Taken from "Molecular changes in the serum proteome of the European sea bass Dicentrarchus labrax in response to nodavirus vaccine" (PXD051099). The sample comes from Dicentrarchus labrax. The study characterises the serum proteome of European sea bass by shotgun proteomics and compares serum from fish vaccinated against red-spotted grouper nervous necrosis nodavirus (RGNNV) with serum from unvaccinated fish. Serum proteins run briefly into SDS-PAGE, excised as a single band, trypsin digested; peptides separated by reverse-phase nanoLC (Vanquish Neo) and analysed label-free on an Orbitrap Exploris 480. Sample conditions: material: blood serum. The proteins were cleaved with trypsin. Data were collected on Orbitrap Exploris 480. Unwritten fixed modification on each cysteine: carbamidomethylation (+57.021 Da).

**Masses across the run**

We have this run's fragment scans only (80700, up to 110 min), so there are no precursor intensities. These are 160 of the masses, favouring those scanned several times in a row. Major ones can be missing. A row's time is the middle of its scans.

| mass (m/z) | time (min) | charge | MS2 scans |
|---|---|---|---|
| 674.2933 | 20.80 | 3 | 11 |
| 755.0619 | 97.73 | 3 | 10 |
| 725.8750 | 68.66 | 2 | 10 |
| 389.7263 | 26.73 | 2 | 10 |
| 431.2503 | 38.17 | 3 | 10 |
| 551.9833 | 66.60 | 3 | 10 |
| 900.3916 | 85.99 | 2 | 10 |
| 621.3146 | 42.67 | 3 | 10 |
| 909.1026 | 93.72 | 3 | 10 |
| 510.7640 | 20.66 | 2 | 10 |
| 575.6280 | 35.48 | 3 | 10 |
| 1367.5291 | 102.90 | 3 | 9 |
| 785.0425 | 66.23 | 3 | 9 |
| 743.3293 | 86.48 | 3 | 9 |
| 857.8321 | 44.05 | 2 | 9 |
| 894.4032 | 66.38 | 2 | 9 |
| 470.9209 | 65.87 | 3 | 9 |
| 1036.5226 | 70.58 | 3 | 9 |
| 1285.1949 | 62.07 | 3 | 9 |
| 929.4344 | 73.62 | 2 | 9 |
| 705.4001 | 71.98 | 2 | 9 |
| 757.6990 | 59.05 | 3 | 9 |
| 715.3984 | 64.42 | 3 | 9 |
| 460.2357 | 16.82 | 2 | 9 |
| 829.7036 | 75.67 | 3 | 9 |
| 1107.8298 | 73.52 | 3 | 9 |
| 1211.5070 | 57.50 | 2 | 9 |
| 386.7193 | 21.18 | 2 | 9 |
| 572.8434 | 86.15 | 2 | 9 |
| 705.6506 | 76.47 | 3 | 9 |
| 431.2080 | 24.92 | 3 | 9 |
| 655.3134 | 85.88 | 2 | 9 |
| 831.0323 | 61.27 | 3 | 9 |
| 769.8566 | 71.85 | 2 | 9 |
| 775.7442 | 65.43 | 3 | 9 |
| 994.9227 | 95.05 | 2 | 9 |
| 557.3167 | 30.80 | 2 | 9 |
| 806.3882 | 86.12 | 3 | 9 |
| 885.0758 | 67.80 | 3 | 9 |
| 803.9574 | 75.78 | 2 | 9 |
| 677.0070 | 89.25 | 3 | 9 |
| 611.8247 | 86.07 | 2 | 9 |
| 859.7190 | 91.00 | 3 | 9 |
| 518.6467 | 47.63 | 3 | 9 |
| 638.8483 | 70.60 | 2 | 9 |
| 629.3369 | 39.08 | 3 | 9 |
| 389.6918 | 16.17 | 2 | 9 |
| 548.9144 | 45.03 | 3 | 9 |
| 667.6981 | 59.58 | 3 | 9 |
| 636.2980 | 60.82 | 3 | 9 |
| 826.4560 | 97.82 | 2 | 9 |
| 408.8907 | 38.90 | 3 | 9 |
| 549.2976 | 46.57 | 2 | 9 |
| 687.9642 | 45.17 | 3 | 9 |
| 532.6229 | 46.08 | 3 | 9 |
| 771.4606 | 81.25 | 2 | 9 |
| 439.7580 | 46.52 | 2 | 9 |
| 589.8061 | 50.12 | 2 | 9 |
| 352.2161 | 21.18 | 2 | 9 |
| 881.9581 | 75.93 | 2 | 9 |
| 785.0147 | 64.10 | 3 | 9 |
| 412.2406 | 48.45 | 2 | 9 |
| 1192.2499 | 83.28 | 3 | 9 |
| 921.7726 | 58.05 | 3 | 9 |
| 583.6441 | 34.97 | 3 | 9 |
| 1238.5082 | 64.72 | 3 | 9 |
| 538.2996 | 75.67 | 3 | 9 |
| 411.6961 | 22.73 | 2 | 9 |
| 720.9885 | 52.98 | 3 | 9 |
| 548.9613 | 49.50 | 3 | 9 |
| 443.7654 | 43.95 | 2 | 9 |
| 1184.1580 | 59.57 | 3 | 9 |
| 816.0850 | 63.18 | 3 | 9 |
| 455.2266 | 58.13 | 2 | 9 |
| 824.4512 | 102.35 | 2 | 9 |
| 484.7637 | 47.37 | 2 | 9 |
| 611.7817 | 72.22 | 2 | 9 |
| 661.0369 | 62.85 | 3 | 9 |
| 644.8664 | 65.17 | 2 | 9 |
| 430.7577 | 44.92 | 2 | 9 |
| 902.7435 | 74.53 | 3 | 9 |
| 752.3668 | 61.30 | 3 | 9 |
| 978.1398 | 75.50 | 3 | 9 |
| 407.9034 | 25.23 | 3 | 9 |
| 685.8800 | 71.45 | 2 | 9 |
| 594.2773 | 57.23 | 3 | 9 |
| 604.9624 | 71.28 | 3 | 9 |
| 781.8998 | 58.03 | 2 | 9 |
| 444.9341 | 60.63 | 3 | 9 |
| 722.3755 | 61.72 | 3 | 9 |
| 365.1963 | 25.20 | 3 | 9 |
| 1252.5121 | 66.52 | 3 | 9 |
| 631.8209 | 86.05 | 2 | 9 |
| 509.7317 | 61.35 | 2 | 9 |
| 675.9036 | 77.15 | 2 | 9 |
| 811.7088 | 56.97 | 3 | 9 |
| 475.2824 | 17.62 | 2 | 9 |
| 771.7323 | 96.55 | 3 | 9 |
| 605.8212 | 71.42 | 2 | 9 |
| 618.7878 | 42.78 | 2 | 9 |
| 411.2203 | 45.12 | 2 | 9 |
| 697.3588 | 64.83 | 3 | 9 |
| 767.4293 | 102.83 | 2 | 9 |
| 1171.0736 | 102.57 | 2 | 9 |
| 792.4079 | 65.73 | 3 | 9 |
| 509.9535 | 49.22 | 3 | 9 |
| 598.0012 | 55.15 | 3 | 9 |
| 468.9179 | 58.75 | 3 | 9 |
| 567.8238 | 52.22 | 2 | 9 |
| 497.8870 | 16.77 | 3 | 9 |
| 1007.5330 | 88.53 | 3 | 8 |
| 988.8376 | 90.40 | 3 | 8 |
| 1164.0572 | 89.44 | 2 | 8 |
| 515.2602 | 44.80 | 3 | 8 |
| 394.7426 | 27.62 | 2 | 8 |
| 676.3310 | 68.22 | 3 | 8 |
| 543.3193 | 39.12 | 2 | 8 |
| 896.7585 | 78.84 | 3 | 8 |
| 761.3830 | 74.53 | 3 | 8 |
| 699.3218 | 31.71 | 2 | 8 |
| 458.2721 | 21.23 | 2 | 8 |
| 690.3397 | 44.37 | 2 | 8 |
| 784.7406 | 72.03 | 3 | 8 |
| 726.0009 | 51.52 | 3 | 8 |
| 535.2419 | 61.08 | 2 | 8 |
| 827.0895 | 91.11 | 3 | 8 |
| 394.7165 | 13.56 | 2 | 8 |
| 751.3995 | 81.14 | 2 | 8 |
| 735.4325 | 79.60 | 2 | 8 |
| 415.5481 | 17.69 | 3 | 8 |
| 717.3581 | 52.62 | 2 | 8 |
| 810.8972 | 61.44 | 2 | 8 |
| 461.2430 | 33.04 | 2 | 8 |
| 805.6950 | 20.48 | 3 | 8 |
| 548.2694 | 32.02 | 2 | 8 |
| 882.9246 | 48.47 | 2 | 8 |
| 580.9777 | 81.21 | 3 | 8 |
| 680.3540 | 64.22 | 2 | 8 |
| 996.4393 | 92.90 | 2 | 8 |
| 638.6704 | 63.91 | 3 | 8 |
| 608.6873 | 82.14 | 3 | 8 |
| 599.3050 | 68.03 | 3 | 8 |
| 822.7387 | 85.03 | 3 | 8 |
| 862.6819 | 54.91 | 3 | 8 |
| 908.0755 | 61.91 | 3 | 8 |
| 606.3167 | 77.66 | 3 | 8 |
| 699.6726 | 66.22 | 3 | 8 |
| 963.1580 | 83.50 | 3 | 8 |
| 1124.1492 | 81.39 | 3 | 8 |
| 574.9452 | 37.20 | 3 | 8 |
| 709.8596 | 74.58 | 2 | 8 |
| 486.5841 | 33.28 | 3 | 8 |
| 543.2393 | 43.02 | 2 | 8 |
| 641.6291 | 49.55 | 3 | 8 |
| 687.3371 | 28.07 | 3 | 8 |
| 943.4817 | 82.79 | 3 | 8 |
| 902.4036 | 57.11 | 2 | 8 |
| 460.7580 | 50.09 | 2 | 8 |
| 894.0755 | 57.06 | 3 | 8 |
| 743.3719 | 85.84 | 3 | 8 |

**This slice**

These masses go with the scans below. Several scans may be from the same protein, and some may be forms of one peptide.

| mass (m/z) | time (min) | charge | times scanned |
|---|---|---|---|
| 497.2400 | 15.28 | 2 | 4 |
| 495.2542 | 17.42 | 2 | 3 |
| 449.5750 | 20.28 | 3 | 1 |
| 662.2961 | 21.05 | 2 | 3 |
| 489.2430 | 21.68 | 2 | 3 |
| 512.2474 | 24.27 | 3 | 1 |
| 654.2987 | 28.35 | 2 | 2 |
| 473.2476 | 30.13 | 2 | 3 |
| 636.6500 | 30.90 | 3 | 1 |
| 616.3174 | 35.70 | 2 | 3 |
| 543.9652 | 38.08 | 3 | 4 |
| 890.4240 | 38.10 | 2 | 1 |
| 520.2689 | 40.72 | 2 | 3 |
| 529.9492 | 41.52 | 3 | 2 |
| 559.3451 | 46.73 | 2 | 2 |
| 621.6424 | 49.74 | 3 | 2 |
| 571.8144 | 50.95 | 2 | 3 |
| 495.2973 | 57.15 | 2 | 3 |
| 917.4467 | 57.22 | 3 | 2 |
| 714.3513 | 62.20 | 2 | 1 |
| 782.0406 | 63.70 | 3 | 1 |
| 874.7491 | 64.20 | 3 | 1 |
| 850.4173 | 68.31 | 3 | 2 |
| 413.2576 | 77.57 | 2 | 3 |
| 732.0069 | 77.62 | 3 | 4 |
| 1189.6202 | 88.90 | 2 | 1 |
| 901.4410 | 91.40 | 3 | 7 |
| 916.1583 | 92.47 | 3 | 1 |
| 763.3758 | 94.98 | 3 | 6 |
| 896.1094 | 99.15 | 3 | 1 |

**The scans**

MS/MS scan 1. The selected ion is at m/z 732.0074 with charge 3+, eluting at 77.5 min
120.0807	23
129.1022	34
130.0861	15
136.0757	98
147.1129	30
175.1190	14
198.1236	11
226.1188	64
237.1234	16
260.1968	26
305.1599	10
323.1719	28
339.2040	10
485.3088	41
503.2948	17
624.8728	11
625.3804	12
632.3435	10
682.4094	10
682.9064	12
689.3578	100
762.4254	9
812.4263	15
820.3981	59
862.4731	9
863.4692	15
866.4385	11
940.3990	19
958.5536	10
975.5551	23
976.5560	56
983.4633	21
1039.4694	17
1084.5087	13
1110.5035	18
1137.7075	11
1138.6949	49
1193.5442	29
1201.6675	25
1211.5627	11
Interpreted peaks:
| m/z | ion |
|---|---|
| 175.1190 | y1 +R |
| 503.2948 | y4 +LQS |
| 632.3435 | y5 +E |
| 689.3578 | y6 +G |
| 820.3981 | y7 +M |
| 983.4633 | y8 +Y |
| 1084.5087 | y9 +T |
| 940.3990 | b8 |
| 1039.4694 | b9 +V |
| 1110.5035 | b10 +A |
| 1211.5627 | b11 +T |
| 1193.5442 | b11-H2O |
| 136.0757 | Y immonium |
Suggested sequence: DTQEIHDTVATYMGELQSR
Confidence in the match: 99%

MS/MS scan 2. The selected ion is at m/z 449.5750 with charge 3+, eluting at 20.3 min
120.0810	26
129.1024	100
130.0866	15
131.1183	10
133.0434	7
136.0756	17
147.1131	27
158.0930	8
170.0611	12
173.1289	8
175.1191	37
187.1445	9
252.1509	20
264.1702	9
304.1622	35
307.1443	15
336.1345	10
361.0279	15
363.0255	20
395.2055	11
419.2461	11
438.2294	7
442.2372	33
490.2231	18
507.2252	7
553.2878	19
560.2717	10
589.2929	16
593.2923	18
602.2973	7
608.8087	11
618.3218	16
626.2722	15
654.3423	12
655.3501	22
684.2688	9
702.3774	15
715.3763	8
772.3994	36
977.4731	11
Interpreted peaks:
| m/z | ion |
|---|---|
| 175.1191 | y1 +R |
| 304.1622 | y2 +E |
| 252.1509 | y4^2 +AK |
| 618.3218 | y5 +D |
| 977.4731 | y8 +DML |
| 553.2878 | y9^2 +K |
| 158.0930 | y1-NH3 |
| 608.8087 | y10-NH3^2 |
Suggested sequence: LQKDMLDAKER
Confidence in the match: 99%

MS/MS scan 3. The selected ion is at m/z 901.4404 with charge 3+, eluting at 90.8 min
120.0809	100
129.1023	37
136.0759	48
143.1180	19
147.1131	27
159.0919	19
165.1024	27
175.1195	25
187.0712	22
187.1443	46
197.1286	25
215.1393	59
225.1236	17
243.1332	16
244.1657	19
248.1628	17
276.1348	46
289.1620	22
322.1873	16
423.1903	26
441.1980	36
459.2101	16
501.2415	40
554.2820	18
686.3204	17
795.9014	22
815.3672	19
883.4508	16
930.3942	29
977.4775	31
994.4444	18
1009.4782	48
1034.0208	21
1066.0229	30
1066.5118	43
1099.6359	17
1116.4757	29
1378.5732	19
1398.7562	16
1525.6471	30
Interpreted peaks:
| m/z | ion |
|---|---|
| 147.1131 | y1 +K |
| 248.1628 | y2 +T |
| 1009.4782 | y17^2 |
| 1066.0229 | y18^2 +I |
| 243.1332 | b2 +EL |
| 459.2101 | b4 +DT |
| 129.1023 | y1-H2O |
| 977.4775 | y17-CH4SO^2 |
| 1034.0208 | y18-CH4SO^2 |
| 225.1236 | b2-H2O |
| 441.1980 | b4-H2O |
| 554.2820 | b5-H2O |
| 883.4508 | b8-H2O |
| 215.1393 | a2 |
| 136.0759 | Y immonium |
Suggested sequence: ELDTLITDTM[+15.9949]AELTTYRDDIQTK
Confidence in the match: 90%

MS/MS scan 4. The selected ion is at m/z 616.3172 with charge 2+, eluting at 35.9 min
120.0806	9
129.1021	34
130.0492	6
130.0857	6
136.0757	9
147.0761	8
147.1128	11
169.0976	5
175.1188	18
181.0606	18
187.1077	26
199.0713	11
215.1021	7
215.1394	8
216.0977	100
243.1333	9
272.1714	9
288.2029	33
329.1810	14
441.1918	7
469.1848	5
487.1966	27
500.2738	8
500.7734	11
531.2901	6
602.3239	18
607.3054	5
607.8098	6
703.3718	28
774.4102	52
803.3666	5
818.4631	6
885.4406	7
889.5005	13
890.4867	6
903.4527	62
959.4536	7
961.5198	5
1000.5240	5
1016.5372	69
Interpreted peaks:
| m/z | ion |
|---|---|
| 175.1188 | y1 +R |
| 288.2029 | y2 +L |
| 531.2901 | y4 +QD |
| 602.3239 | y5 +A |
| 703.3718 | y6 +T |
| 774.4102 | y7 +A |
| 903.4527 | y8 +E |
| 1016.5372 | y9 +L |
| 216.0977 | b2 +SQ |
| 329.1810 | b3 +L |
| 885.4406 | y8-H2O |
| 199.0713 | b2-NH3 |
| 607.8098 | parent-NH3^2 |
| 215.1394 | int. LE-CO |
| 243.1333 | int. LE |
Suggested sequence: SQLEATAQDLR
Confidence in the match: 99%

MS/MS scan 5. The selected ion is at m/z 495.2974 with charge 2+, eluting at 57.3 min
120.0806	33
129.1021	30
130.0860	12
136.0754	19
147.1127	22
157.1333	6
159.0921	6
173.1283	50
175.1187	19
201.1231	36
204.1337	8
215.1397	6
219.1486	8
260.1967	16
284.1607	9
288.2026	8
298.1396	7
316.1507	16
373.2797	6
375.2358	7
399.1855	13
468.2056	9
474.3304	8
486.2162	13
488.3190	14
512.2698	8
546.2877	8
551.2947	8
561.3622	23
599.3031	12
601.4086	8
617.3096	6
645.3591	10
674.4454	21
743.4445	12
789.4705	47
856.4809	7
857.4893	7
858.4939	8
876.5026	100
Interpreted peaks:
| m/z | ion |
|---|---|
| 147.1127 | y1 +K |
| 260.1967 | y2 +L |
| 373.2797 | y3 +I |
| 474.3304 | y4 +T |
| 561.3622 | y5 +S |
| 674.4454 | y6 +I |
| 789.4705 | y7 +D |
| 876.5026 | y8 +S |
| 201.1231 | b2 +IS |
| 316.1507 | b3 +D |
| 617.3096 | b6 +IST |
| 129.1021 | y1-H2O |
| 130.0860 | y1-NH3 |
| 858.4939 | y8-H2O |
| 298.1396 | b3-H2O |
| 599.3031 | b6-H2O |
| 173.1283 | a2 |
| 215.1397 | int. TI |
Suggested sequence: ISDISTILK
Confidence in the match: 99%

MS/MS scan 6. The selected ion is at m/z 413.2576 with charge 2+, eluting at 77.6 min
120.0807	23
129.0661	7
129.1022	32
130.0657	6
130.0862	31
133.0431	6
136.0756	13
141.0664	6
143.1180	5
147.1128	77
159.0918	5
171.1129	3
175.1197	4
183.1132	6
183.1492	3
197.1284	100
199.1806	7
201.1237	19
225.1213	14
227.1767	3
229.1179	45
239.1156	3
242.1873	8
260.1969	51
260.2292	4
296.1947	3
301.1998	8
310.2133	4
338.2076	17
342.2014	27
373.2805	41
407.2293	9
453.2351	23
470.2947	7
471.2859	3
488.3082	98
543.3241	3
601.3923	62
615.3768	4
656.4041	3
Interpreted peaks:
| m/z | ion |
|---|---|
| 147.1128 | y1 +K |
| 260.1969 | y2 +I |
| 373.2805 | y3 +I |
| 488.3082 | y4 +D |
| 601.3923 | y5 +I |
| 301.1998 | y5^2 |
| 225.1213 | b2 +[-17.0265]-QI |
| 338.2076 | b3 +I |
| 453.2351 | b4 +D |
| 129.1022 | y1-H2O |
| 130.0862 | y1-NH3 |
| 242.1873 | y2-H2O |
| 470.2947 | y4-H2O |
| 471.2859 | y4-NH3 |
| 197.1284 | a2 |
| 310.2133 | a3 |
| 199.1806 | int. II-CO |
| 201.1237 | int. ID-CO |
| 227.1767 | int. II |
| 229.1179 | int. ID |
| 342.2014 | int. IID |
Suggested sequence: [-17.0265]-QIIDIIK
Confidence in the match: 40%
Next best: [-17.0265]-QLLDLLK (40%); something unlisted (20%)

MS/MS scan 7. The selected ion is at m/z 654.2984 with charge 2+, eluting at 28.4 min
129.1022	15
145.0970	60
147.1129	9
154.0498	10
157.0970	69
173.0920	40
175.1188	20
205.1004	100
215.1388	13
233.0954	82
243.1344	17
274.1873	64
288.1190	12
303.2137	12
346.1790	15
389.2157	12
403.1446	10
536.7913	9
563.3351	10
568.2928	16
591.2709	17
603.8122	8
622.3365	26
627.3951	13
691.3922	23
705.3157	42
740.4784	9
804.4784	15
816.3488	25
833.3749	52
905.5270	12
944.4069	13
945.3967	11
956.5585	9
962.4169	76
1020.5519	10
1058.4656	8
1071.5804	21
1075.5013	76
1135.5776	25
Interpreted peaks:
| m/z | ion |
|---|---|
| 175.1188 | y1 +R |
| 274.1873 | y2 +V |
| 389.2157 | y3 +D |
| 591.2709 | y5 +SD |
| 705.3157 | y6 +N |
| 833.3749 | y7 +Q |
| 962.4169 | y8 +E |
| 1075.5013 | y9 +L |
| 233.0954 | b2 +TM |
| 346.1790 | b3 +L |
| 816.3488 | y7-NH3 |
| 944.4069 | y8-H2O |
| 945.3967 | y8-NH3 |
| 1058.4656 | y9-NH3 |
| 205.1004 | a2 |
| 215.1388 | int. LE-CO |
| 243.1344 | int. LE |
Suggested sequence: TMLEQNSDDVR
Confidence in the match: 99%

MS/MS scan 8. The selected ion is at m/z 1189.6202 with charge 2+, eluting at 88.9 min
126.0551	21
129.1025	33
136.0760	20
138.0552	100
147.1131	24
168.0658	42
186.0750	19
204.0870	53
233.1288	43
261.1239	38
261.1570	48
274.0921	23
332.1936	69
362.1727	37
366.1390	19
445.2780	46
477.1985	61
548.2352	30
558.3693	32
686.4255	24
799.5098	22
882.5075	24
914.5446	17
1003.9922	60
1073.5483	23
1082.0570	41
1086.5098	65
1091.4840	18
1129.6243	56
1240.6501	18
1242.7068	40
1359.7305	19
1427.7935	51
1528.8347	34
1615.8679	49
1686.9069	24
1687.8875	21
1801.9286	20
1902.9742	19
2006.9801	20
Interpreted peaks:
| m/z | ion |
|---|---|
| 147.1131 | y1 +K |
| 261.1570 | y2 +N |
| 332.1936 | y3 +A |
| 445.2780 | y4 +L |
| 558.3693 | y5 +L |
| 686.4255 | y6 +Q |
| 799.5098 | y7 +L |
| 914.5446 | y8 +D |
| 1129.6243 | y10 +SQ |
| 1242.7068 | y11 +L |
| 1427.7935 | y13 +GQ |
| 1528.8347 | y14 +T |
| 1615.8679 | y15 +S |
| 1686.9069 | y16 +A |
| 1801.9286 | y17 +D |
| 1902.9742 | y18 +T |
| 1082.0570 | y20^2 +PY |
| 129.1025 | y1-H2O |
| 1073.5483 | y20-NH3^2 |
| 233.1288 | int. PY-CO |
| 261.1239 | int. PY |
| 362.1727 | int. TPY |
| 477.1985 | int. PYTD |
| 548.2352 | int. PYTDA |
| 136.0760 | Y immonium |
Suggested sequence: LTPYTDASTGQLSQDLQLLANK as its M+1 isotope
Confidence in the match: 99%

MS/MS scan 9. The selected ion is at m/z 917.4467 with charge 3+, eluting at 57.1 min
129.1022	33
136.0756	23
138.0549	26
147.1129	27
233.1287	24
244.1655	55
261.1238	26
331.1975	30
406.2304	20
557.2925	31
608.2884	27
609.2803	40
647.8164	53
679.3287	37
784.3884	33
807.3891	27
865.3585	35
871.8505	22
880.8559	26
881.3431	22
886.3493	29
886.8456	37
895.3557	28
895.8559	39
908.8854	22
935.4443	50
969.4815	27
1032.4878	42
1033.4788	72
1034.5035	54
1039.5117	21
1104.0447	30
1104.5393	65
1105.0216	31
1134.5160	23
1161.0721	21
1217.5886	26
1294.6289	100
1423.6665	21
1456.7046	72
Interpreted peaks:
| m/z | ion |
|---|---|
| 147.1129 | y1 +K |
| 406.2304 | y4 +SAT |
| 608.2884 | y6 +SD |
| 679.3287 | y7 +A |
| 807.3891 | y8 +Q |
| 935.4443 | y9 +Q |
| 1034.5035 | y10 +V |
| 1294.6289 | y12 +PY |
| 647.8164 | y12^2 |
| 1423.6665 | y13 +E |
| 1039.5117 | y19^2 |
| 1104.0447 | y20^2 +E |
| 1217.5886 | y22^2 +NL |
| 1456.7046 | b13 |
| 129.1022 | y1-H2O |
| 233.1287 | int. PY-CO |
| 261.1238 | int. PY |
| 136.0756 | Y immonium |
| 1104.5393 | y20^2 iso1 |
Suggested sequence: TSQNLEAAREQVEPYVQQASDSATK
Confidence in the match: 99%

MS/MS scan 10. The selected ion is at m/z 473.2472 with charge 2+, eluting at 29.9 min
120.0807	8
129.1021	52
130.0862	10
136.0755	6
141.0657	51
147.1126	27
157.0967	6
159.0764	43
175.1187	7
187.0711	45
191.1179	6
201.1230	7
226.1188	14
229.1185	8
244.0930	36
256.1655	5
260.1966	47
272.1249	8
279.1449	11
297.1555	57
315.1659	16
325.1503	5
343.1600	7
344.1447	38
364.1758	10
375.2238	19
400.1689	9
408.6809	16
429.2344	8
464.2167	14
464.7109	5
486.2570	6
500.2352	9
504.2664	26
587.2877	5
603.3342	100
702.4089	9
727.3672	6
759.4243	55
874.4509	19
Interpreted peaks:
| m/z | ion |
|---|---|
| 147.1126 | y1 +K |
| 260.1966 | y2 +I |
| 375.2238 | y3 +D |
| 504.2664 | y4 +E |
| 603.3342 | y5 +V |
| 702.4089 | y6 +V |
| 759.4243 | y7 +G |
| 874.4509 | y8 +D |
| 187.0711 | b2 +AD |
| 244.0930 | b3 +G |
| 343.1600 | b4 +V |
| 129.1021 | y1-H2O |
| 130.0862 | y1-NH3 |
| 486.2570 | y4-H2O |
| 325.1503 | b4-H2O |
| 159.0764 | a2 |
| 315.1659 | a4 |
| 157.0967 | int. GV |
| 201.1230 | int. VE-CO |
| 229.1185 | int. VE |
| 256.1655 | int. GVV |
| 272.1249 | int. DGV |
| 344.1447 | int. VED |
Suggested sequence: ADGVVEDIK
Confidence in the match: 99%

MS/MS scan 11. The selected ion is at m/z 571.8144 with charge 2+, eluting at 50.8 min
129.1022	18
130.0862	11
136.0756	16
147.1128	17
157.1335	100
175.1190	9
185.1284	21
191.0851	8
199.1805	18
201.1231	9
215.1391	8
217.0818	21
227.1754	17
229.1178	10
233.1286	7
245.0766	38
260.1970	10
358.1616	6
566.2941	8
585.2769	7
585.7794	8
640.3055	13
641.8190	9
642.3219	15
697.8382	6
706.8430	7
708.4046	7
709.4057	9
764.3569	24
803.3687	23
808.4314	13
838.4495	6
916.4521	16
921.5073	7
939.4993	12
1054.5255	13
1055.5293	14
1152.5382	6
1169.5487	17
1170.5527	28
Interpreted peaks:
| m/z | ion |
|---|---|
| 175.1190 | y1 +R |
| 640.3055 | y5 |
| 803.3687 | y6 +Y |
| 916.4521 | y7 +I |
| 227.1754 | b2 +LL |
| 199.1805 | a2 |
| 136.0756 | Y immonium |
Suggested sequence: LLIYYTSNR
Confidence in the match: 45%
Next best: LLIYYSTNR (40%); something unlisted (15%)

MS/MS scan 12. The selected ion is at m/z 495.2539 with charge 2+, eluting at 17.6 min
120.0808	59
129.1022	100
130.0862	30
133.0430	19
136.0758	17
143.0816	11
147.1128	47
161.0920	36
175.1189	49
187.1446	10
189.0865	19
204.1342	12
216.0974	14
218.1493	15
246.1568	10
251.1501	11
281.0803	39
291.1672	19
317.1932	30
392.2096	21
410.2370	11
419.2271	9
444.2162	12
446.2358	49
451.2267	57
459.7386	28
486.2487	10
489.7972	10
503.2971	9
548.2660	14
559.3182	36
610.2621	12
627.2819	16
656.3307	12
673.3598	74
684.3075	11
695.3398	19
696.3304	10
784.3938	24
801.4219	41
Interpreted peaks:
| m/z | ion |
|---|---|
| 175.1189 | y1 +R |
| 246.1568 | y2 +A |
| 317.1932 | y3 +A |
| 446.2358 | y4 +E |
| 559.3182 | y5 +L |
| 673.3598 | y6 +N |
| 801.4219 | y7 +Q |
| 189.0865 | b2 +TS |
| 656.3307 | y6-NH3 |
| 784.3938 | y7-NH3 |
| 392.2096 | y7-H2O^2 |
| 161.0920 | a2 |
| 486.2487 | parent-H2O^2 |
Suggested sequence: TSQNLEAAR
Confidence in the match: 99%

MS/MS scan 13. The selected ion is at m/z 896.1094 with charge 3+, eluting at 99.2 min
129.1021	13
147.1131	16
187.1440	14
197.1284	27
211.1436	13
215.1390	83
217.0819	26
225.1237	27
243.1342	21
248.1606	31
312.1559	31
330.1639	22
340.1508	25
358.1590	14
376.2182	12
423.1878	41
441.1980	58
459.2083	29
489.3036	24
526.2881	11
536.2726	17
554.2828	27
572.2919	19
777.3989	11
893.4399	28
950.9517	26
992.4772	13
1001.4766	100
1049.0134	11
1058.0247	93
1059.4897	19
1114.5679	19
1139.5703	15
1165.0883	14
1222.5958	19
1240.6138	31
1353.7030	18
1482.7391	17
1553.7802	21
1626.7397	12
Compared with scan 3, this peptide measures about 15.99 Da lighter. The peaks in common include scan 3's b2, b4, y1 and y2. Moved by the same mass, divided by the ion's charge: that scan's y17^2 to 1001.4766, y18^2 to 1058.0247.
Interpreted peaks:
| m/z | ion |
|---|---|
| 147.1131 | y1 +K |
| 248.1606 | y2 +T |
| 376.2182 | y3 +Q |
| 489.3036 | y4 +I |
| 1139.5703 | y9 |
| 1240.6138 | y10 +T |
| 1353.7030 | y11 +L |
| 1482.7391 | y12 +E |
| 1553.7802 | y13 +A |
| 777.3989 | y13^2 |
| 893.4399 | y15^2 +TM |
| 950.9517 | y16^2 +D |
| 1001.4766 | y17^2 +T |
| 1058.0247 | y18^2 +I |
| 1114.5679 | y19^2 +L |
| 1165.0883 | y20^2 +T |
| 1222.5958 | y21^2 +D |
| 243.1342 | b2 +EL |
| 358.1590 | b3 +D |
| 459.2083 | b4 +T |
| 572.2919 | b5 +L |
| 129.1021 | y1-H2O |
| 992.4772 | y17-H2O^2 |
| 1049.0134 | y18-H2O^2 |
| 225.1237 | b2-H2O |
| 340.1508 | b3-H2O |
| 441.1980 | b4-H2O |
| 554.2828 | b5-H2O |
| 215.1390 | a2 |
| 330.1639 | a3 |
| 217.0819 | int. DT |
Suggested sequence: ELDTLITDTMAELTTYRDDIQTK
Confidence in the match: 99%

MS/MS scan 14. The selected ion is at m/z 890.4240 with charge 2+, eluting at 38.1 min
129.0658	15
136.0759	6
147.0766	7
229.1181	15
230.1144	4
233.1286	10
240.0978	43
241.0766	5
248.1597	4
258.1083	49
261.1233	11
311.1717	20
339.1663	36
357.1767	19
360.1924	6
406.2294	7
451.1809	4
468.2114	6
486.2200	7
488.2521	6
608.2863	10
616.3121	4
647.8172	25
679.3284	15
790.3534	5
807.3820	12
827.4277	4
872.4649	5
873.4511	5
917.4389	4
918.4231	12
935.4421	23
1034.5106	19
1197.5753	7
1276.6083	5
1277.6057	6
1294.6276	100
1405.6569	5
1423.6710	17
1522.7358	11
Compared with scan 9, this peptide measures about 970.48 Da lighter. Shared peaks include that scan's y6, y7, y8, y9, y10, y12, y12^2 and y13. Shifted by that mass: scan 9's b13 to 486.2200 (b4 here).
Interpreted peaks:
| m/z | ion |
|---|---|
| 248.1597 | y2 +TK |
| 406.2294 | y4 +SA |
| 608.2863 | y6 +SD |
| 679.3284 | y7 +A |
| 807.3820 | y8 +Q |
| 935.4421 | y9 +Q |
| 1034.5106 | y10 +V |
| 1197.5753 | y11 +Y |
| 1294.6276 | y12 +P |
| 647.8172 | y12^2 |
| 1423.6710 | y13 +E |
| 1522.7358 | y14 +V |
| 258.1083 | b2 +EQ |
| 357.1767 | b3 +V |
| 486.2200 | b4 +E |
| 790.3534 | y8-NH3 |
| 917.4389 | y9-H2O |
| 918.4231 | y9-NH3 |
| 1276.6083 | y12-H2O |
| 1277.6057 | y12-NH3 |
| 1405.6569 | y13-H2O |
| 240.0978 | b2-H2O |
| 339.1663 | b3-H2O |
| 468.2114 | b4-H2O |
| 230.1144 | a2 |
| 229.1181 | int. VE |
| 233.1286 | int. PY-CO |
| 261.1233 | int. PY |
| 360.1924 | int. PYV |
| 488.2521 | int. PYVQ |
| 616.3121 | int. PYVQQ |
| 136.0759 | Y immonium |
Suggested sequence: EQVEPYVQQASDSATK
Confidence in the match: 99%

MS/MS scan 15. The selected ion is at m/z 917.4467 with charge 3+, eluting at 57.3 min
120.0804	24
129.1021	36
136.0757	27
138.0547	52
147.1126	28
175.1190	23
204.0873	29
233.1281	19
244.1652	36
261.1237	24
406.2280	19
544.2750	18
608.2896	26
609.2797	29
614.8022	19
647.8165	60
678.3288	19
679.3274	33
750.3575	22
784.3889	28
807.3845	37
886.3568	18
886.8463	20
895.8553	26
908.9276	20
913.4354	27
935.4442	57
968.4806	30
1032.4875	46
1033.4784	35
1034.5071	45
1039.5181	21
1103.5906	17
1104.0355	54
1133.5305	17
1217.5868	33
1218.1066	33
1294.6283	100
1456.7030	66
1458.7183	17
Same precursor as scan 9 and at about the same time. Shared peaks include that scan's y8, y9, y10, y12, y12^2, y19^2, y20^2 and y22^2.
Interpreted peaks:
| m/z | ion |
|---|---|
| 147.1126 | y1 +K |
| 406.2280 | y4 +SAT |
| 608.2896 | y6 +SD |
| 679.3274 | y7 +A |
| 807.3845 | y8 +Q |
| 935.4442 | y9 +Q |
| 1034.5071 | y10 +V |
| 1294.6283 | y12 +PY |
| 647.8165 | y12^2 |
| 968.4806 | y17^2 |
| 1039.5181 | y19^2 +AA |
| 1104.0355 | y20^2 +E |
| 1217.5868 | y22^2 +NL |
| 544.2750 | b5 |
| 614.8022 | b11^2 |
| 1456.7030 | b13 +VE |
| 129.1021 | y1-H2O |
| 233.1281 | int. PY-CO |
| 261.1237 | int. PY |
| 136.0757 | Y immonium |
Suggested sequence: TSQNLEAAREQVEPYVQQASDSATK
Confidence in the match: 99%

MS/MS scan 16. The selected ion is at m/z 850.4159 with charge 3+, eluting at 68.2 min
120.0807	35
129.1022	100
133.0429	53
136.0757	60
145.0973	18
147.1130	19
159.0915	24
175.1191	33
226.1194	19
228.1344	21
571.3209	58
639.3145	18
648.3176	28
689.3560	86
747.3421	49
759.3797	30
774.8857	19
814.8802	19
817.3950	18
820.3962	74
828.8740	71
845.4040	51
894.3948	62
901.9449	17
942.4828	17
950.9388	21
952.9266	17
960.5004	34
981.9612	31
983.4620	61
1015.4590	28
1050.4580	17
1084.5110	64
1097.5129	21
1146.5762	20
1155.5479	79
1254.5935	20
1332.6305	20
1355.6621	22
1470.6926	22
Relative to scan 1, this peptide measures about 355.23 Da heavier. The peaks in common include that scan's y1, y6, y7, y8 and y9.
Interpreted peaks:
| m/z | ion |
|---|---|
| 175.1191 | y1 +R |
| 689.3560 | y6 |
| 820.3962 | y7 +M |
| 983.4620 | y8 +Y |
| 1084.5110 | y9 +T |
| 1155.5479 | y10 +A |
| 1355.6621 | y12 +TV |
| 1470.6926 | y13 +D |
| 1097.5129 | y19^2 |
| 228.1344 | b2 +LN |
| 942.4828 | b8 |
| 648.3176 | b11^2 +HDT |
| 639.3145 | b11-H2O^2 |
| 774.8857 | b14-H2O^2 |
| 950.9388 | b17-NH3^2 |
| 1015.4590 | b18-NH3^2 |
| 136.0757 | Y immonium |
Suggested sequence: LNKDTQEIHDTVATYMGELQSR
Confidence in the match: 99%

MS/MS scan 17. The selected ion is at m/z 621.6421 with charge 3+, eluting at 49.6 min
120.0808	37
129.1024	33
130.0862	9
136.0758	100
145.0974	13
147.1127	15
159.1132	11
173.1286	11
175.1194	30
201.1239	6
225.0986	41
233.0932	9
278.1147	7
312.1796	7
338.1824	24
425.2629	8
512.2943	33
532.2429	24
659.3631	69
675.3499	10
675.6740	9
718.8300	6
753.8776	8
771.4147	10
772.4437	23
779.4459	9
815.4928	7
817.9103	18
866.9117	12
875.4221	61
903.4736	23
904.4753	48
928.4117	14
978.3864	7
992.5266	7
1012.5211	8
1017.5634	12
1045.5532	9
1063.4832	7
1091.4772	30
Interpreted peaks: -
Suggested sequence: unknown

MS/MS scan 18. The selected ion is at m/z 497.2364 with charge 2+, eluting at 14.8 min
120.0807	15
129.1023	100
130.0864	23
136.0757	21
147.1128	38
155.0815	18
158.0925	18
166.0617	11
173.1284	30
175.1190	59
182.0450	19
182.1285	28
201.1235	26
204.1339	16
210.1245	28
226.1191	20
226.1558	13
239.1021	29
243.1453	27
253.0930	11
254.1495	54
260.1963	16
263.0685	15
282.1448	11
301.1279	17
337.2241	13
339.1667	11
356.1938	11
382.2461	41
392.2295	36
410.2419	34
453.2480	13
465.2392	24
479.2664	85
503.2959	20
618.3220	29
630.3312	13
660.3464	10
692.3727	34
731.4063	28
Interpreted peaks:
| m/z | ion |
|---|---|
| 175.1190 | y1 +R |
| 503.2959 | y4 +AKE |
| 618.3220 | y5 +D |
| 731.4063 | y6 +L |
| 263.0685 | b2 +DM[+15.9949] |
| 158.0925 | y1-NH3 |
| 243.1453 | y4-H2O^2 |
| 465.2392 | parent-CH4SO^2 |
Suggested sequence: DM[+15.9949]LDAKER
Confidence in the match: 98%

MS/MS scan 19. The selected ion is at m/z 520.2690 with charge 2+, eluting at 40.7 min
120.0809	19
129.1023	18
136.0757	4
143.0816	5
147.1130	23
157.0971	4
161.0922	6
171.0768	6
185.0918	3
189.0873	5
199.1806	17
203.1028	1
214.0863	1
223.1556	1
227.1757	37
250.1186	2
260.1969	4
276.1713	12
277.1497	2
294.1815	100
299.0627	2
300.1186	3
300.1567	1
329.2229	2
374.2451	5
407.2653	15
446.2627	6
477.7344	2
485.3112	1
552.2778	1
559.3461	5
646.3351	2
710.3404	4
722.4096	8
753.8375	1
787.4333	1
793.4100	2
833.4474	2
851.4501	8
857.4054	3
Interpreted peaks:
| m/z | ion |
|---|---|
| 147.1130 | y1 +K |
| 260.1969 | y2 +L |
| 446.2627 | y4 +GE |
| 559.3461 | y5 +L |
| 722.4096 | y6 +Y |
| 851.4501 | y7 +E |
| 189.0873 | b2 +ST |
| 129.1023 | y1-H2O |
| 833.4474 | y7-H2O |
| 171.0768 | b2-H2O |
| 300.1186 | b3-H2O |
| 161.0922 | a2 |
| 300.1567 | int. LGE |
| 136.0757 | Y immonium |
Suggested sequence: STEYLGELK
Confidence in the match: 99%

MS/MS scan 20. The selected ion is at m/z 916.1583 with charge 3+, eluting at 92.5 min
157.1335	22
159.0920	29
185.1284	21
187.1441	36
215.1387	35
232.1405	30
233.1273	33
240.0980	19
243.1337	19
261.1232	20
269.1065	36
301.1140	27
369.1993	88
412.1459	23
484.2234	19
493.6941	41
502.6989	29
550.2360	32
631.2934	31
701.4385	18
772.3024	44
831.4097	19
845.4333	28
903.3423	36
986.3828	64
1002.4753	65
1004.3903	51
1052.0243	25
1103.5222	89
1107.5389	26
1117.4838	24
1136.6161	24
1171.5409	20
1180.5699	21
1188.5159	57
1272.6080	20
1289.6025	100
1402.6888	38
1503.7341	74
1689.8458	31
Interpreted peaks:
| m/z | ion |
|---|---|
| 701.4385 | y6 |
| 1136.6161 | y21^2 |
| 215.1387 | b2 +LT |
| 187.1441 | a2 |
Suggested sequence: LTPYTDASTGQLSQDLQLLANKLQK
Confidence in the match: 60%
Next best: something unlisted (40%)

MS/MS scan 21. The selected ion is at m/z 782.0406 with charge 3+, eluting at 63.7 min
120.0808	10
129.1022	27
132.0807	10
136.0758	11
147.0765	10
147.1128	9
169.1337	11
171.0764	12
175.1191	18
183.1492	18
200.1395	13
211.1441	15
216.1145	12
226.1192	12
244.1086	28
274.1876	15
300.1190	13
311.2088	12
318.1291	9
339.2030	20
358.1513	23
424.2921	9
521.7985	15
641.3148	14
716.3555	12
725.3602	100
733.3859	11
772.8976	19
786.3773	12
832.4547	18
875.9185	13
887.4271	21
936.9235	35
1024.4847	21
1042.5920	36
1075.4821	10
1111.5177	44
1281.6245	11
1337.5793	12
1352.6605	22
Interpreted peaks:
| m/z | ion |
|---|---|
| 175.1191 | y1 +R |
| 274.1876 | y2 +V |
| 875.9185 | y15^2 |
| 318.1291 | b3 +STE |
| 244.1086 | y4-NH3^2 |
| 171.0764 | b2-H2O |
| 300.1190 | b3-H2O |
| 136.0758 | Y immonium |
Suggested sequence: STEYLGELKTM[+15.9949]LEQNSDDVR
Confidence in the match: 90%

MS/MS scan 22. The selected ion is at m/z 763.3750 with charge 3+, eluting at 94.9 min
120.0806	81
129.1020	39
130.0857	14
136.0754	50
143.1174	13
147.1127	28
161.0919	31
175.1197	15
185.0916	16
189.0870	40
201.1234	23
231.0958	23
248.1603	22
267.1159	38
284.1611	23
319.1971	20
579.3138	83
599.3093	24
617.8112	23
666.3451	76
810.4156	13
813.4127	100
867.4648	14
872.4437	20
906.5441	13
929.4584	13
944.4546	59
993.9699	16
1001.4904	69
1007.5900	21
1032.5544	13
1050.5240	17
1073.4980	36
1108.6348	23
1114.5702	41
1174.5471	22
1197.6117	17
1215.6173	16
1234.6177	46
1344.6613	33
Interpreted peaks:
| m/z | ion |
|---|---|
| 147.1127 | y1 +K |
| 248.1603 | y2 +T |
| 319.1971 | y3 +A |
| 579.3138 | y5 +PY |
| 666.3451 | y6 +S |
| 813.4127 | y7 +F |
| 944.4546 | y8 +M |
| 1073.4980 | y9 +E |
| 1174.5471 | y10 +T |
| 929.4584 | y16^2 |
| 993.9699 | y17^2 +E |
| 1050.5240 | y18^2 +L |
| 189.0870 | b2 +TS |
| 872.4437 | b8 |
| 1001.4904 | b9 +E |
| 1114.5702 | b10 +L |
| 1215.6173 | b11 +T |
| 1344.6613 | b12 +E |
| 129.1020 | y1-H2O |
| 130.0857 | y1-NH3 |
| 284.1611 | b3-H2O |
| 1197.6117 | b11-H2O |
| 599.3093 | b11-H2O^2 |
| 161.0919 | a2 |
| 185.0916 | int. SP |
| 201.1234 | int. SL |
| 231.0958 | int. TE |
| 120.0806 | F immonium |
| 136.0754 | Y immonium |
Suggested sequence: TSLEGRIDELTEMFSPYATK
Confidence in the match: 99%

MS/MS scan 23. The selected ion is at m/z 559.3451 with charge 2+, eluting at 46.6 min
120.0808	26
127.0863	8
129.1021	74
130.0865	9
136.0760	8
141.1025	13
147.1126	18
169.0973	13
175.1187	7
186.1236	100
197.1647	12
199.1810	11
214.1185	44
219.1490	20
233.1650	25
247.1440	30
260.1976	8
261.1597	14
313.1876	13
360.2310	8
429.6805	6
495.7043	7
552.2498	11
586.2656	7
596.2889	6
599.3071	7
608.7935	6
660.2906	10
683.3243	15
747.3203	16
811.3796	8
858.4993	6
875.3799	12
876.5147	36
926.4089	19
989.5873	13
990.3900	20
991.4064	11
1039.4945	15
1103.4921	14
Compared with scan 5, this peptide measures about 128.10 Da heavier. The peaks in common include scan 5's y1, y2 and y8.
Interpreted peaks:
| m/z | ion |
|---|---|
| 147.1126 | y1 +K |
| 260.1976 | y2 +L |
| 876.5147 | y8 |
| 989.5873 | y9 +I |
| 858.4993 | b8 |
| 129.1021 | y1-H2O |
| 130.0865 | y1-NH3 |
Suggested sequence: KISDISTILK
Confidence in the match: 90%
Likely also present: NVVFIIDQSGSM[+15.9949]HGR, 3+, precursor 559.28. Ions: y1 175.1187, b2 214.1185, b3 313.1876, y6 660.2906, y7 747.3203, y8 875.3799, y10 1103.4921

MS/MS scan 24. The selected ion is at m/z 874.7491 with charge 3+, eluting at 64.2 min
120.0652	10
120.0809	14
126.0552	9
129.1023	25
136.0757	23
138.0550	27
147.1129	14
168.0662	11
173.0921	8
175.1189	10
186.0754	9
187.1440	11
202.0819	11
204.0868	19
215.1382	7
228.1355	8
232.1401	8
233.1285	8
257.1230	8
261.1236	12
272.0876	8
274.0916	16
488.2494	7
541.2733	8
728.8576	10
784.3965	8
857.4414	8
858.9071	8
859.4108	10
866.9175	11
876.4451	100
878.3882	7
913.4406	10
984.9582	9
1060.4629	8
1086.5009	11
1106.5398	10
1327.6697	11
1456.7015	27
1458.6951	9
Interpreted peaks:
| m/z | ion |
|---|---|
| 120.0652 | y1 +T |
| 1327.6697 | b12 |
| 1456.7015 | b13 +E |
| 728.8576 | b13^2 |
| 858.9071 | b15^2 +PY |
| 173.0921 | y2-H2O |
| 1106.5398 | b20-H2O^2 |
| 136.0757 | Y immonium |
| 859.4108 | b15^2 iso1 |
Suggested sequence: TSQNLEAAREQVEPYVQQASDSAT
Confidence in the match: 60%
Next best: something unlisted (40%)

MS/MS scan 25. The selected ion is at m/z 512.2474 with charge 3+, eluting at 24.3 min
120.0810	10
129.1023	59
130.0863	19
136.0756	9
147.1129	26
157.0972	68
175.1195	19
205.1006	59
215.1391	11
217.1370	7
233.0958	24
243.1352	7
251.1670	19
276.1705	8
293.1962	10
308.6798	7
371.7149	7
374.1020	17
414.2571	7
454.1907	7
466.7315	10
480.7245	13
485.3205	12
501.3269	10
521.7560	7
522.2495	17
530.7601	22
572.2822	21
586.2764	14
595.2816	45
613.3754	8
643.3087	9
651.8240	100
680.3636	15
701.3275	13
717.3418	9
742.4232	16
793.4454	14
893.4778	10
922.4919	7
Relative to scan 7, this peptide measures about 227.14 Da heavier. Shared peaks include scan 7's b2 and y1. Moved by the same mass: scan 7's y2 to 501.3269 (y4 here).
Interpreted peaks:
| m/z | ion |
|---|---|
| 175.1195 | y1 +R |
| 501.3269 | y4 +VRA |
| 251.1670 | y4^2 |
| 308.6798 | y5^2 +D |
| 466.7315 | y8^2 +NSD |
| 530.7601 | y9^2 +Q |
| 595.2816 | y10^2 +E |
| 651.8240 | y11^2 +L |
| 717.3418 | y12^2 +M |
| 233.0958 | b2 +TM |
| 521.7560 | y9-H2O^2 |
| 522.2495 | y9-NH3^2 |
| 586.2764 | y10-H2O^2 |
| 643.3087 | y11-NH3^2 |
| 205.1006 | a2 |
| 215.1391 | int. LE-CO |
| 243.1352 | int. LE |
Suggested sequence: TMLEQNSDDVRAR
Confidence in the match: 99%

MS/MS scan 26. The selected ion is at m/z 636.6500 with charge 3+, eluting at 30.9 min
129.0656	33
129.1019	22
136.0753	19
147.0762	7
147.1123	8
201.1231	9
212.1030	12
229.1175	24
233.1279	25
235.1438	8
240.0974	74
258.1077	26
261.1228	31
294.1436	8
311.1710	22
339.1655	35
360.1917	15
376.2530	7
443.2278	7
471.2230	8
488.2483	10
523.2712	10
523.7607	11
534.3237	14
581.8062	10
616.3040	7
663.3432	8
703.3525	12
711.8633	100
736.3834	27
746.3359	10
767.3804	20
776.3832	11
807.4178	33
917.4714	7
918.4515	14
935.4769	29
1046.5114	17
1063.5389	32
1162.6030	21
Compared with scan 14, the neutral mass is about 128.09 Da heavier. The peaks in common include scan 14's b2. Moved by the same mass: scan 14's y2 to 376.2530 (y3 here), y4 to 534.3237 (y5 here), y6 to 736.3834 (y7 here), y7 to 807.4178 (y8 here), y8 to 935.4769 (y9 here).
Interpreted peaks:
| m/z | ion |
|---|---|
| 147.1123 | y1 +K |
| 376.2530 | y3 +TK |
| 534.3237 | y5 +SA |
| 736.3834 | y7 +SD |
| 807.4178 | y8 +A |
| 935.4769 | y9 +Q |
| 1063.5389 | y10 +Q |
| 1162.6030 | y11 +V |
| 581.8062 | y11^2 |
| 663.3432 | y12^2 +Y |
| 711.8633 | y13^2 +P |
| 776.3832 | y14^2 +E |
| 258.1077 | b2 +EQ |
| 746.3359 | b6 |
| 129.1019 | y1-H2O |
| 917.4714 | y9-H2O |
| 918.4515 | y9-NH3 |
| 1046.5114 | y10-NH3 |
| 523.2712 | y10-H2O^2 |
| 523.7607 | y10-NH3^2 |
| 703.3525 | y13-NH3^2 |
| 767.3804 | y14-H2O^2 |
| 240.0974 | b2-H2O |
| 339.1655 | b3-H2O |
| 201.1231 | int. VE-CO |
| 229.1175 | int. VE |
| 233.1279 | int. PY-CO |
| 261.1228 | int. PY |
| 360.1917 | int. PYV |
| 488.2483 | int. PYVQ |
| 616.3040 | int. PYVQQ |
| 136.0753 | Y immonium |
Suggested sequence: EQVEPYVQQASDSATKK
Confidence in the match: 99%

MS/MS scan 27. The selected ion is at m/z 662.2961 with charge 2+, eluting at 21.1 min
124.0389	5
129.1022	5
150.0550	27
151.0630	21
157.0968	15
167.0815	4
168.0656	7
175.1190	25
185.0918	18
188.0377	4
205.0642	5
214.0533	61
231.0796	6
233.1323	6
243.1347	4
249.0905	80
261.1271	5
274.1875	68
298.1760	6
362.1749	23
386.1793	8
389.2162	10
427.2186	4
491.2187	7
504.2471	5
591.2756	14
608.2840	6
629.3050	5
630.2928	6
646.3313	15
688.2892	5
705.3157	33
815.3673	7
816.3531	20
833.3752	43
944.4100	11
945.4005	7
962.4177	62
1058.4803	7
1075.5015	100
Relative to scan 7, the neutral mass is about 16.00 Da heavier. The peaks in common include that scan's y1, y2, y3, y5, y6, y7, y8 and y9. Moved by the same mass: that scan's b2 to 249.0905, b3 to 362.1749.
Interpreted peaks:
| m/z | ion |
|---|---|
| 175.1190 | y1 +R |
| 274.1875 | y2 +V |
| 389.2162 | y3 +D |
| 591.2756 | y5 +SD |
| 705.3157 | y6 +N |
| 833.3752 | y7 +Q |
| 962.4177 | y8 +E |
| 1075.5015 | y9 +L |
| 249.0905 | b2 +TM[+15.9949] |
| 362.1749 | b3 +L |
| 491.2187 | b4 +E |
| 688.2892 | y6-NH3 |
| 815.3673 | y7-H2O |
| 816.3531 | y7-NH3 |
| 944.4100 | y8-H2O |
| 1058.4803 | y9-NH3 |
| 185.0918 | b2-CH4SO |
| 231.0796 | b2-H2O |
| 298.1760 | b3-CH4SO |
| 427.2186 | b4-CH4SO |
| 630.2928 | parent-CH4SO^2 |
| 233.1323 | int. M[+15.9949]L-CO |
| 243.1347 | int. LE |
| 261.1271 | int. M[+15.9949]L |
Suggested sequence: TM[+15.9949]LEQNSDDVR
Confidence in the match: 99%

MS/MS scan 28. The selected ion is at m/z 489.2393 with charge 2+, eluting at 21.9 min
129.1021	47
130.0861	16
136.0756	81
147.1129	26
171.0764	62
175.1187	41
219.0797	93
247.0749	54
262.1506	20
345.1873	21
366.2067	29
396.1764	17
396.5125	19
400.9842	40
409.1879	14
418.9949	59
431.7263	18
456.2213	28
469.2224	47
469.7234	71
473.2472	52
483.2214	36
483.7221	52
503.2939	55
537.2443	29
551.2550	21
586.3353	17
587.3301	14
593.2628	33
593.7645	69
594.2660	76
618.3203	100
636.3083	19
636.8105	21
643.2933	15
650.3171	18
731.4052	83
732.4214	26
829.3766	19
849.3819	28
Against scan 18, the neutral mass is about 15.99 Da lighter. Recurring here: scan 18's y1, y4, y5 and y6. Moved by the same mass: that scan's b2 to 247.0749.
Interpreted peaks:
| m/z | ion |
|---|---|
| 175.1187 | y1 +R |
| 503.2939 | y4 +AKE |
| 618.3203 | y5 +D |
| 731.4052 | y6 +L |
| 366.2067 | y6^2 |
| 431.7263 | y7^2 +M |
| 247.0749 | b2 +DM |
| 219.0797 | a2 |
Suggested sequence: DMLDAKER
Confidence in the match: 99%

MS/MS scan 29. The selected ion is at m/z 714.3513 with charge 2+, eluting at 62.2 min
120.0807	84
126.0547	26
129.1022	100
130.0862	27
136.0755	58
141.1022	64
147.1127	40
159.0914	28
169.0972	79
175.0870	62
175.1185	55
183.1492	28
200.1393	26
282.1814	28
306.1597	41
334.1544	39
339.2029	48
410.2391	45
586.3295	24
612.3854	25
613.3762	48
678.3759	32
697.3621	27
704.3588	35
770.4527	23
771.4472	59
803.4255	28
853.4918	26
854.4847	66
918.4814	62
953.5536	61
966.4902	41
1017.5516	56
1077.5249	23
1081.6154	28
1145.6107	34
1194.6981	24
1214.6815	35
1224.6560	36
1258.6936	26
Interpreted peaks:
| m/z | ion |
|---|---|
| 147.1127 | y1 +K |
| 704.3588 | y6 |
| 803.4255 | y7 +V |
| 966.4902 | y8 +Y |
| 334.1544 | b2 +FW |
| 129.1022 | y1-H2O |
| 130.0862 | y1-NH3 |
| 1077.5249 | y9-NH3 |
| 306.1597 | a2 |
| 120.0807 | F immonium |
| 136.0755 | Y immonium |
| 159.0914 | W immonium |
Suggested sequence: FWQYVSDINQK
Confidence in the match: 99%

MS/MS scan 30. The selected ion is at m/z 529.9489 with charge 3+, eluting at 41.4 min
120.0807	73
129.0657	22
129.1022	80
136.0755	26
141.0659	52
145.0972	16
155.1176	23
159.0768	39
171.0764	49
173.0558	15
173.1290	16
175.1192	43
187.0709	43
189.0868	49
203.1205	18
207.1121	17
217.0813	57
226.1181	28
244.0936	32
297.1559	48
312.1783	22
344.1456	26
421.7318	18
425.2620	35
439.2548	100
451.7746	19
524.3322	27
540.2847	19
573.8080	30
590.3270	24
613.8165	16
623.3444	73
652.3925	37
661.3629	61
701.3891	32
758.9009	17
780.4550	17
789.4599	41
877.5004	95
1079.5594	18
Compared with scan 10, the neutral mass is about 642.35 Da heavier. Shared peaks include that scan's b2 and b3. Moved by the same mass: that scan's y1 to 789.4599 (y7 here).
Interpreted peaks:
| m/z | ion |
|---|---|
| 175.1192 | y1 +R |
| 590.3270 | y5 |
| 661.3629 | y6 +A |
| 789.4599 | y7 +K |
| 451.7746 | y8^2 +I |
| 573.8080 | y10^2 +ED |
| 623.3444 | y11^2 +V |
| 701.3891 | y13^2 +GV |
| 758.9009 | y14^2 +D |
| 187.0709 | b2 +AD |
| 244.0936 | b3 +G |
| 159.0768 | a2 |
| 344.1456 | int. VED |
Suggested sequence: ADGVVEDIKASQLSR
Confidence in the match: 99%

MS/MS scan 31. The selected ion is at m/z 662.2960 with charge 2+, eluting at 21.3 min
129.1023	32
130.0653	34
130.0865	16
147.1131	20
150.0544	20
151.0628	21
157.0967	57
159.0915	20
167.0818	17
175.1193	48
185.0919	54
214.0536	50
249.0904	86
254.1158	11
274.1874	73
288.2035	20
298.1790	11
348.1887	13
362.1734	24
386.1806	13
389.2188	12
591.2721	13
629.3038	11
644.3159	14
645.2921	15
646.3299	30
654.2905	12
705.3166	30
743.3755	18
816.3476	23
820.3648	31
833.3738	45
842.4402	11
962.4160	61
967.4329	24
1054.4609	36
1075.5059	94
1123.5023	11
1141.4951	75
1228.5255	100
Same precursor as scan 27 and at about the same time. The peaks in common include that scan's y1, y2, y3, y5, y6, y7, y8 and y9.
Interpreted peaks:
| m/z | ion |
|---|---|
| 175.1193 | y1 +R |
| 274.1874 | y2 +V |
| 389.2188 | y3 +D |
| 591.2721 | y5 +SD |
| 705.3166 | y6 +N |
| 833.3738 | y7 +Q |
| 962.4160 | y8 +E |
| 1075.5059 | y9 +L |
| 249.0904 | b2 +TM[+15.9949] |
| 362.1734 | b3 +L |
| 816.3476 | y7-NH3 |
| 185.0919 | b2-CH4SO |
| 298.1790 | b3-CH4SO |
Suggested sequence: TM[+15.9949]LEQNSDDVR
Confidence in the match: 99%

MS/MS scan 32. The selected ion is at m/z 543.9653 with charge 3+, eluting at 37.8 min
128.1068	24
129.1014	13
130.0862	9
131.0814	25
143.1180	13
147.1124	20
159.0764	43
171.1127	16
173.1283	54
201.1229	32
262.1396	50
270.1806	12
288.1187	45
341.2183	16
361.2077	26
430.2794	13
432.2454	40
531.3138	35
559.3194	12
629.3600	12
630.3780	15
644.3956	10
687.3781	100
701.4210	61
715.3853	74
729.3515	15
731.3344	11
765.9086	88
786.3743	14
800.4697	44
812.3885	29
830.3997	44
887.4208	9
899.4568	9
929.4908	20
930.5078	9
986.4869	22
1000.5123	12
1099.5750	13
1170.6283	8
Interpreted peaks:
| m/z | ion |
|---|---|
| 147.1124 | y1 +K |
| 262.1396 | y2 +D |
| 361.2077 | y3 +V |
| 432.2454 | y4 +A |
| 531.3138 | y5 +V |
| 644.3956 | y6 +L |
| 701.4210 | y7 +G |
| 629.3600 | y12^2 |
| 715.3853 | y14^2 +GD |
| 765.9086 | y15^2 +T |
| 201.1229 | b2 +VT |
| 729.3515 | b7 |
| 830.3997 | b8 +T |
| 986.4869 | b10 +VG |
| 1099.5750 | b11 +L |
| 129.1014 | y1-H2O |
| 130.0862 | y1-NH3 |
| 812.3885 | b8-H2O |
| 173.1283 | a2 |
| 131.0814 | int. TG-CO |
| 143.1180 | int. GL-CO |
| 159.0764 | int. TG |
| 171.1127 | int. GL |
| 270.1806 | int. VGL |
| 341.2183 | int. GLVA |
Suggested sequence: VTGDREATVGLVAVDK
Confidence in the match: 75%
Next best: something unlisted (25%)

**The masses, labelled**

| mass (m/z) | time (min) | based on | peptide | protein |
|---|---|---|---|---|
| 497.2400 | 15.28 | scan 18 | DM[+15.9949]LDAKER | Apolipoprotein Eb (A0A8C4DAF8) |
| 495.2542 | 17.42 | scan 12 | TSQNLEAAR | Apolipoprotein Eb (A0A8C4DAF8) |
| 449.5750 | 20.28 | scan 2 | LQKDMLDAKER | Apolipoprotein Eb (A0A8C4DAF8) |
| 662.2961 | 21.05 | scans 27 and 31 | TM[+15.9949]LEQNSDDVR | Apolipoprotein Eb (A0A8C4DAF8) |
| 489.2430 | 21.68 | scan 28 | DMLDAKER | Apolipoprotein Eb (A0A8C4DAF8) |
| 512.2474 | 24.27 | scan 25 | TMLEQNSDDVRAR | Apolipoprotein Eb (A0A8C4DAF8) |
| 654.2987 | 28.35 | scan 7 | TMLEQNSDDVR | Apolipoprotein Eb (A0A8C4DAF8) |
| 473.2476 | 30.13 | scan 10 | ADGVVEDIK | Apolipoprotein Eb (A0A8C4DAF8) |
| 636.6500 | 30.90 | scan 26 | EQVEPYVQQASDSATKK | Apolipoprotein Eb (A0A8C4DAF8) |
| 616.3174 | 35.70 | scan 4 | SQLEATAQDLR | Apolipoprotein Eb (A0A8C4DAF8) |
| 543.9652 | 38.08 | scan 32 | VTGDREATVGLVAVDK (uncertain) | - |
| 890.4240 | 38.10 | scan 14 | EQVEPYVQQASDSATK | Apolipoprotein Eb (A0A8C4DAF8) |
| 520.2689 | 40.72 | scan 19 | STEYLGELK | Apolipoprotein Eb (A0A8C4DAF8) |
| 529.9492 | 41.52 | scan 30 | ADGVVEDIKASQLSR | Apolipoprotein Eb (A0A8C4DAF8) |
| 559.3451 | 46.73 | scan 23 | KISDISTILK | Apolipoprotein Eb (A0A8C4DAF8) |
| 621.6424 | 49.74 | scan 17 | unassigned | - |
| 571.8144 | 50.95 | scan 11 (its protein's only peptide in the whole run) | LLIYYTSNR (only a guess) | Ig-like domain-containing protein (A0A8C4HGT1), if the peptide is right (rests on one peptide) |
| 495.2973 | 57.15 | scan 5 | ISDISTILK | Apolipoprotein Eb (A0A8C4DAF8) |
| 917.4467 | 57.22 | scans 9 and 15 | TSQNLEAAREQVEPYVQQASDSATK | Apolipoprotein Eb (A0A8C4DAF8) |
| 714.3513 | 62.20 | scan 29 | FWQYVSDINQK | Apolipoprotein Eb (A0A8C4DAF8) |
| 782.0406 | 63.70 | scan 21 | STEYLGELKTM[+15.9949]LEQNSDDVR | Apolipoprotein Eb (A0A8C4DAF8) |
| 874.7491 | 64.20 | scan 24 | TSQNLEAAREQVEPYVQQASDSAT (uncertain) | Apolipoprotein Eb (A0A8C4DAF8), if the peptide is right |
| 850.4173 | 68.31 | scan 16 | LNKDTQEIHDTVATYMGELQSR | Apolipoprotein Eb (A0A8C4DAF8) |
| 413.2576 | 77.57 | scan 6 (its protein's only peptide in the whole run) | [-17.0265]-QIIDIIK (only a guess) | G-protein coupled receptors family 3 profile domain-containing protein (A0A8C4DR13), if the peptide is right (rests on one peptide) |
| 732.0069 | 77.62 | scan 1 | DTQEIHDTVATYMGELQSR | Apolipoprotein Eb (A0A8C4DAF8) |
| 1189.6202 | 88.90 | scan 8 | LTPYTDASTGQLSQDLQLLANK as its M+1 isotope | Apolipoprotein Eb (A0A8C4DAF8) |
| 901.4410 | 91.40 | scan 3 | ELDTLITDTM[+15.9949]AELTTYRDDIQTK | Apolipoprotein Eb (A0A8C4DAF8) |
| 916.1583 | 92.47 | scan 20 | LTPYTDASTGQLSQDLQLLANKLQK (uncertain) | Apolipoprotein Eb (A0A8C4DAF8), if the peptide is right |
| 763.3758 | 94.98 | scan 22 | TSLEGRIDELTEMFSPYATK | Apolipoprotein Eb (A0A8C4DAF8) |
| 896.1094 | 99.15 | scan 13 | ELDTLITDTMAELTTYRDDIQTK | Apolipoprotein Eb (A0A8C4DAF8) |

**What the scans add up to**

- Scans 1, 2, 3, 4, 5, 7, 8, 9, 10, 12, 13, 14, 15, 16, 18, 19, 21, 22, 23, 25, 26, 27, 28, 29, 30 and 31: 21 peptides of Apolipoprotein Eb (A0A8C4DAF8). These scans cover residues 38-141, 153-209 and 228-258 of its 276 residues. Scans 20 and 24 may belong here too.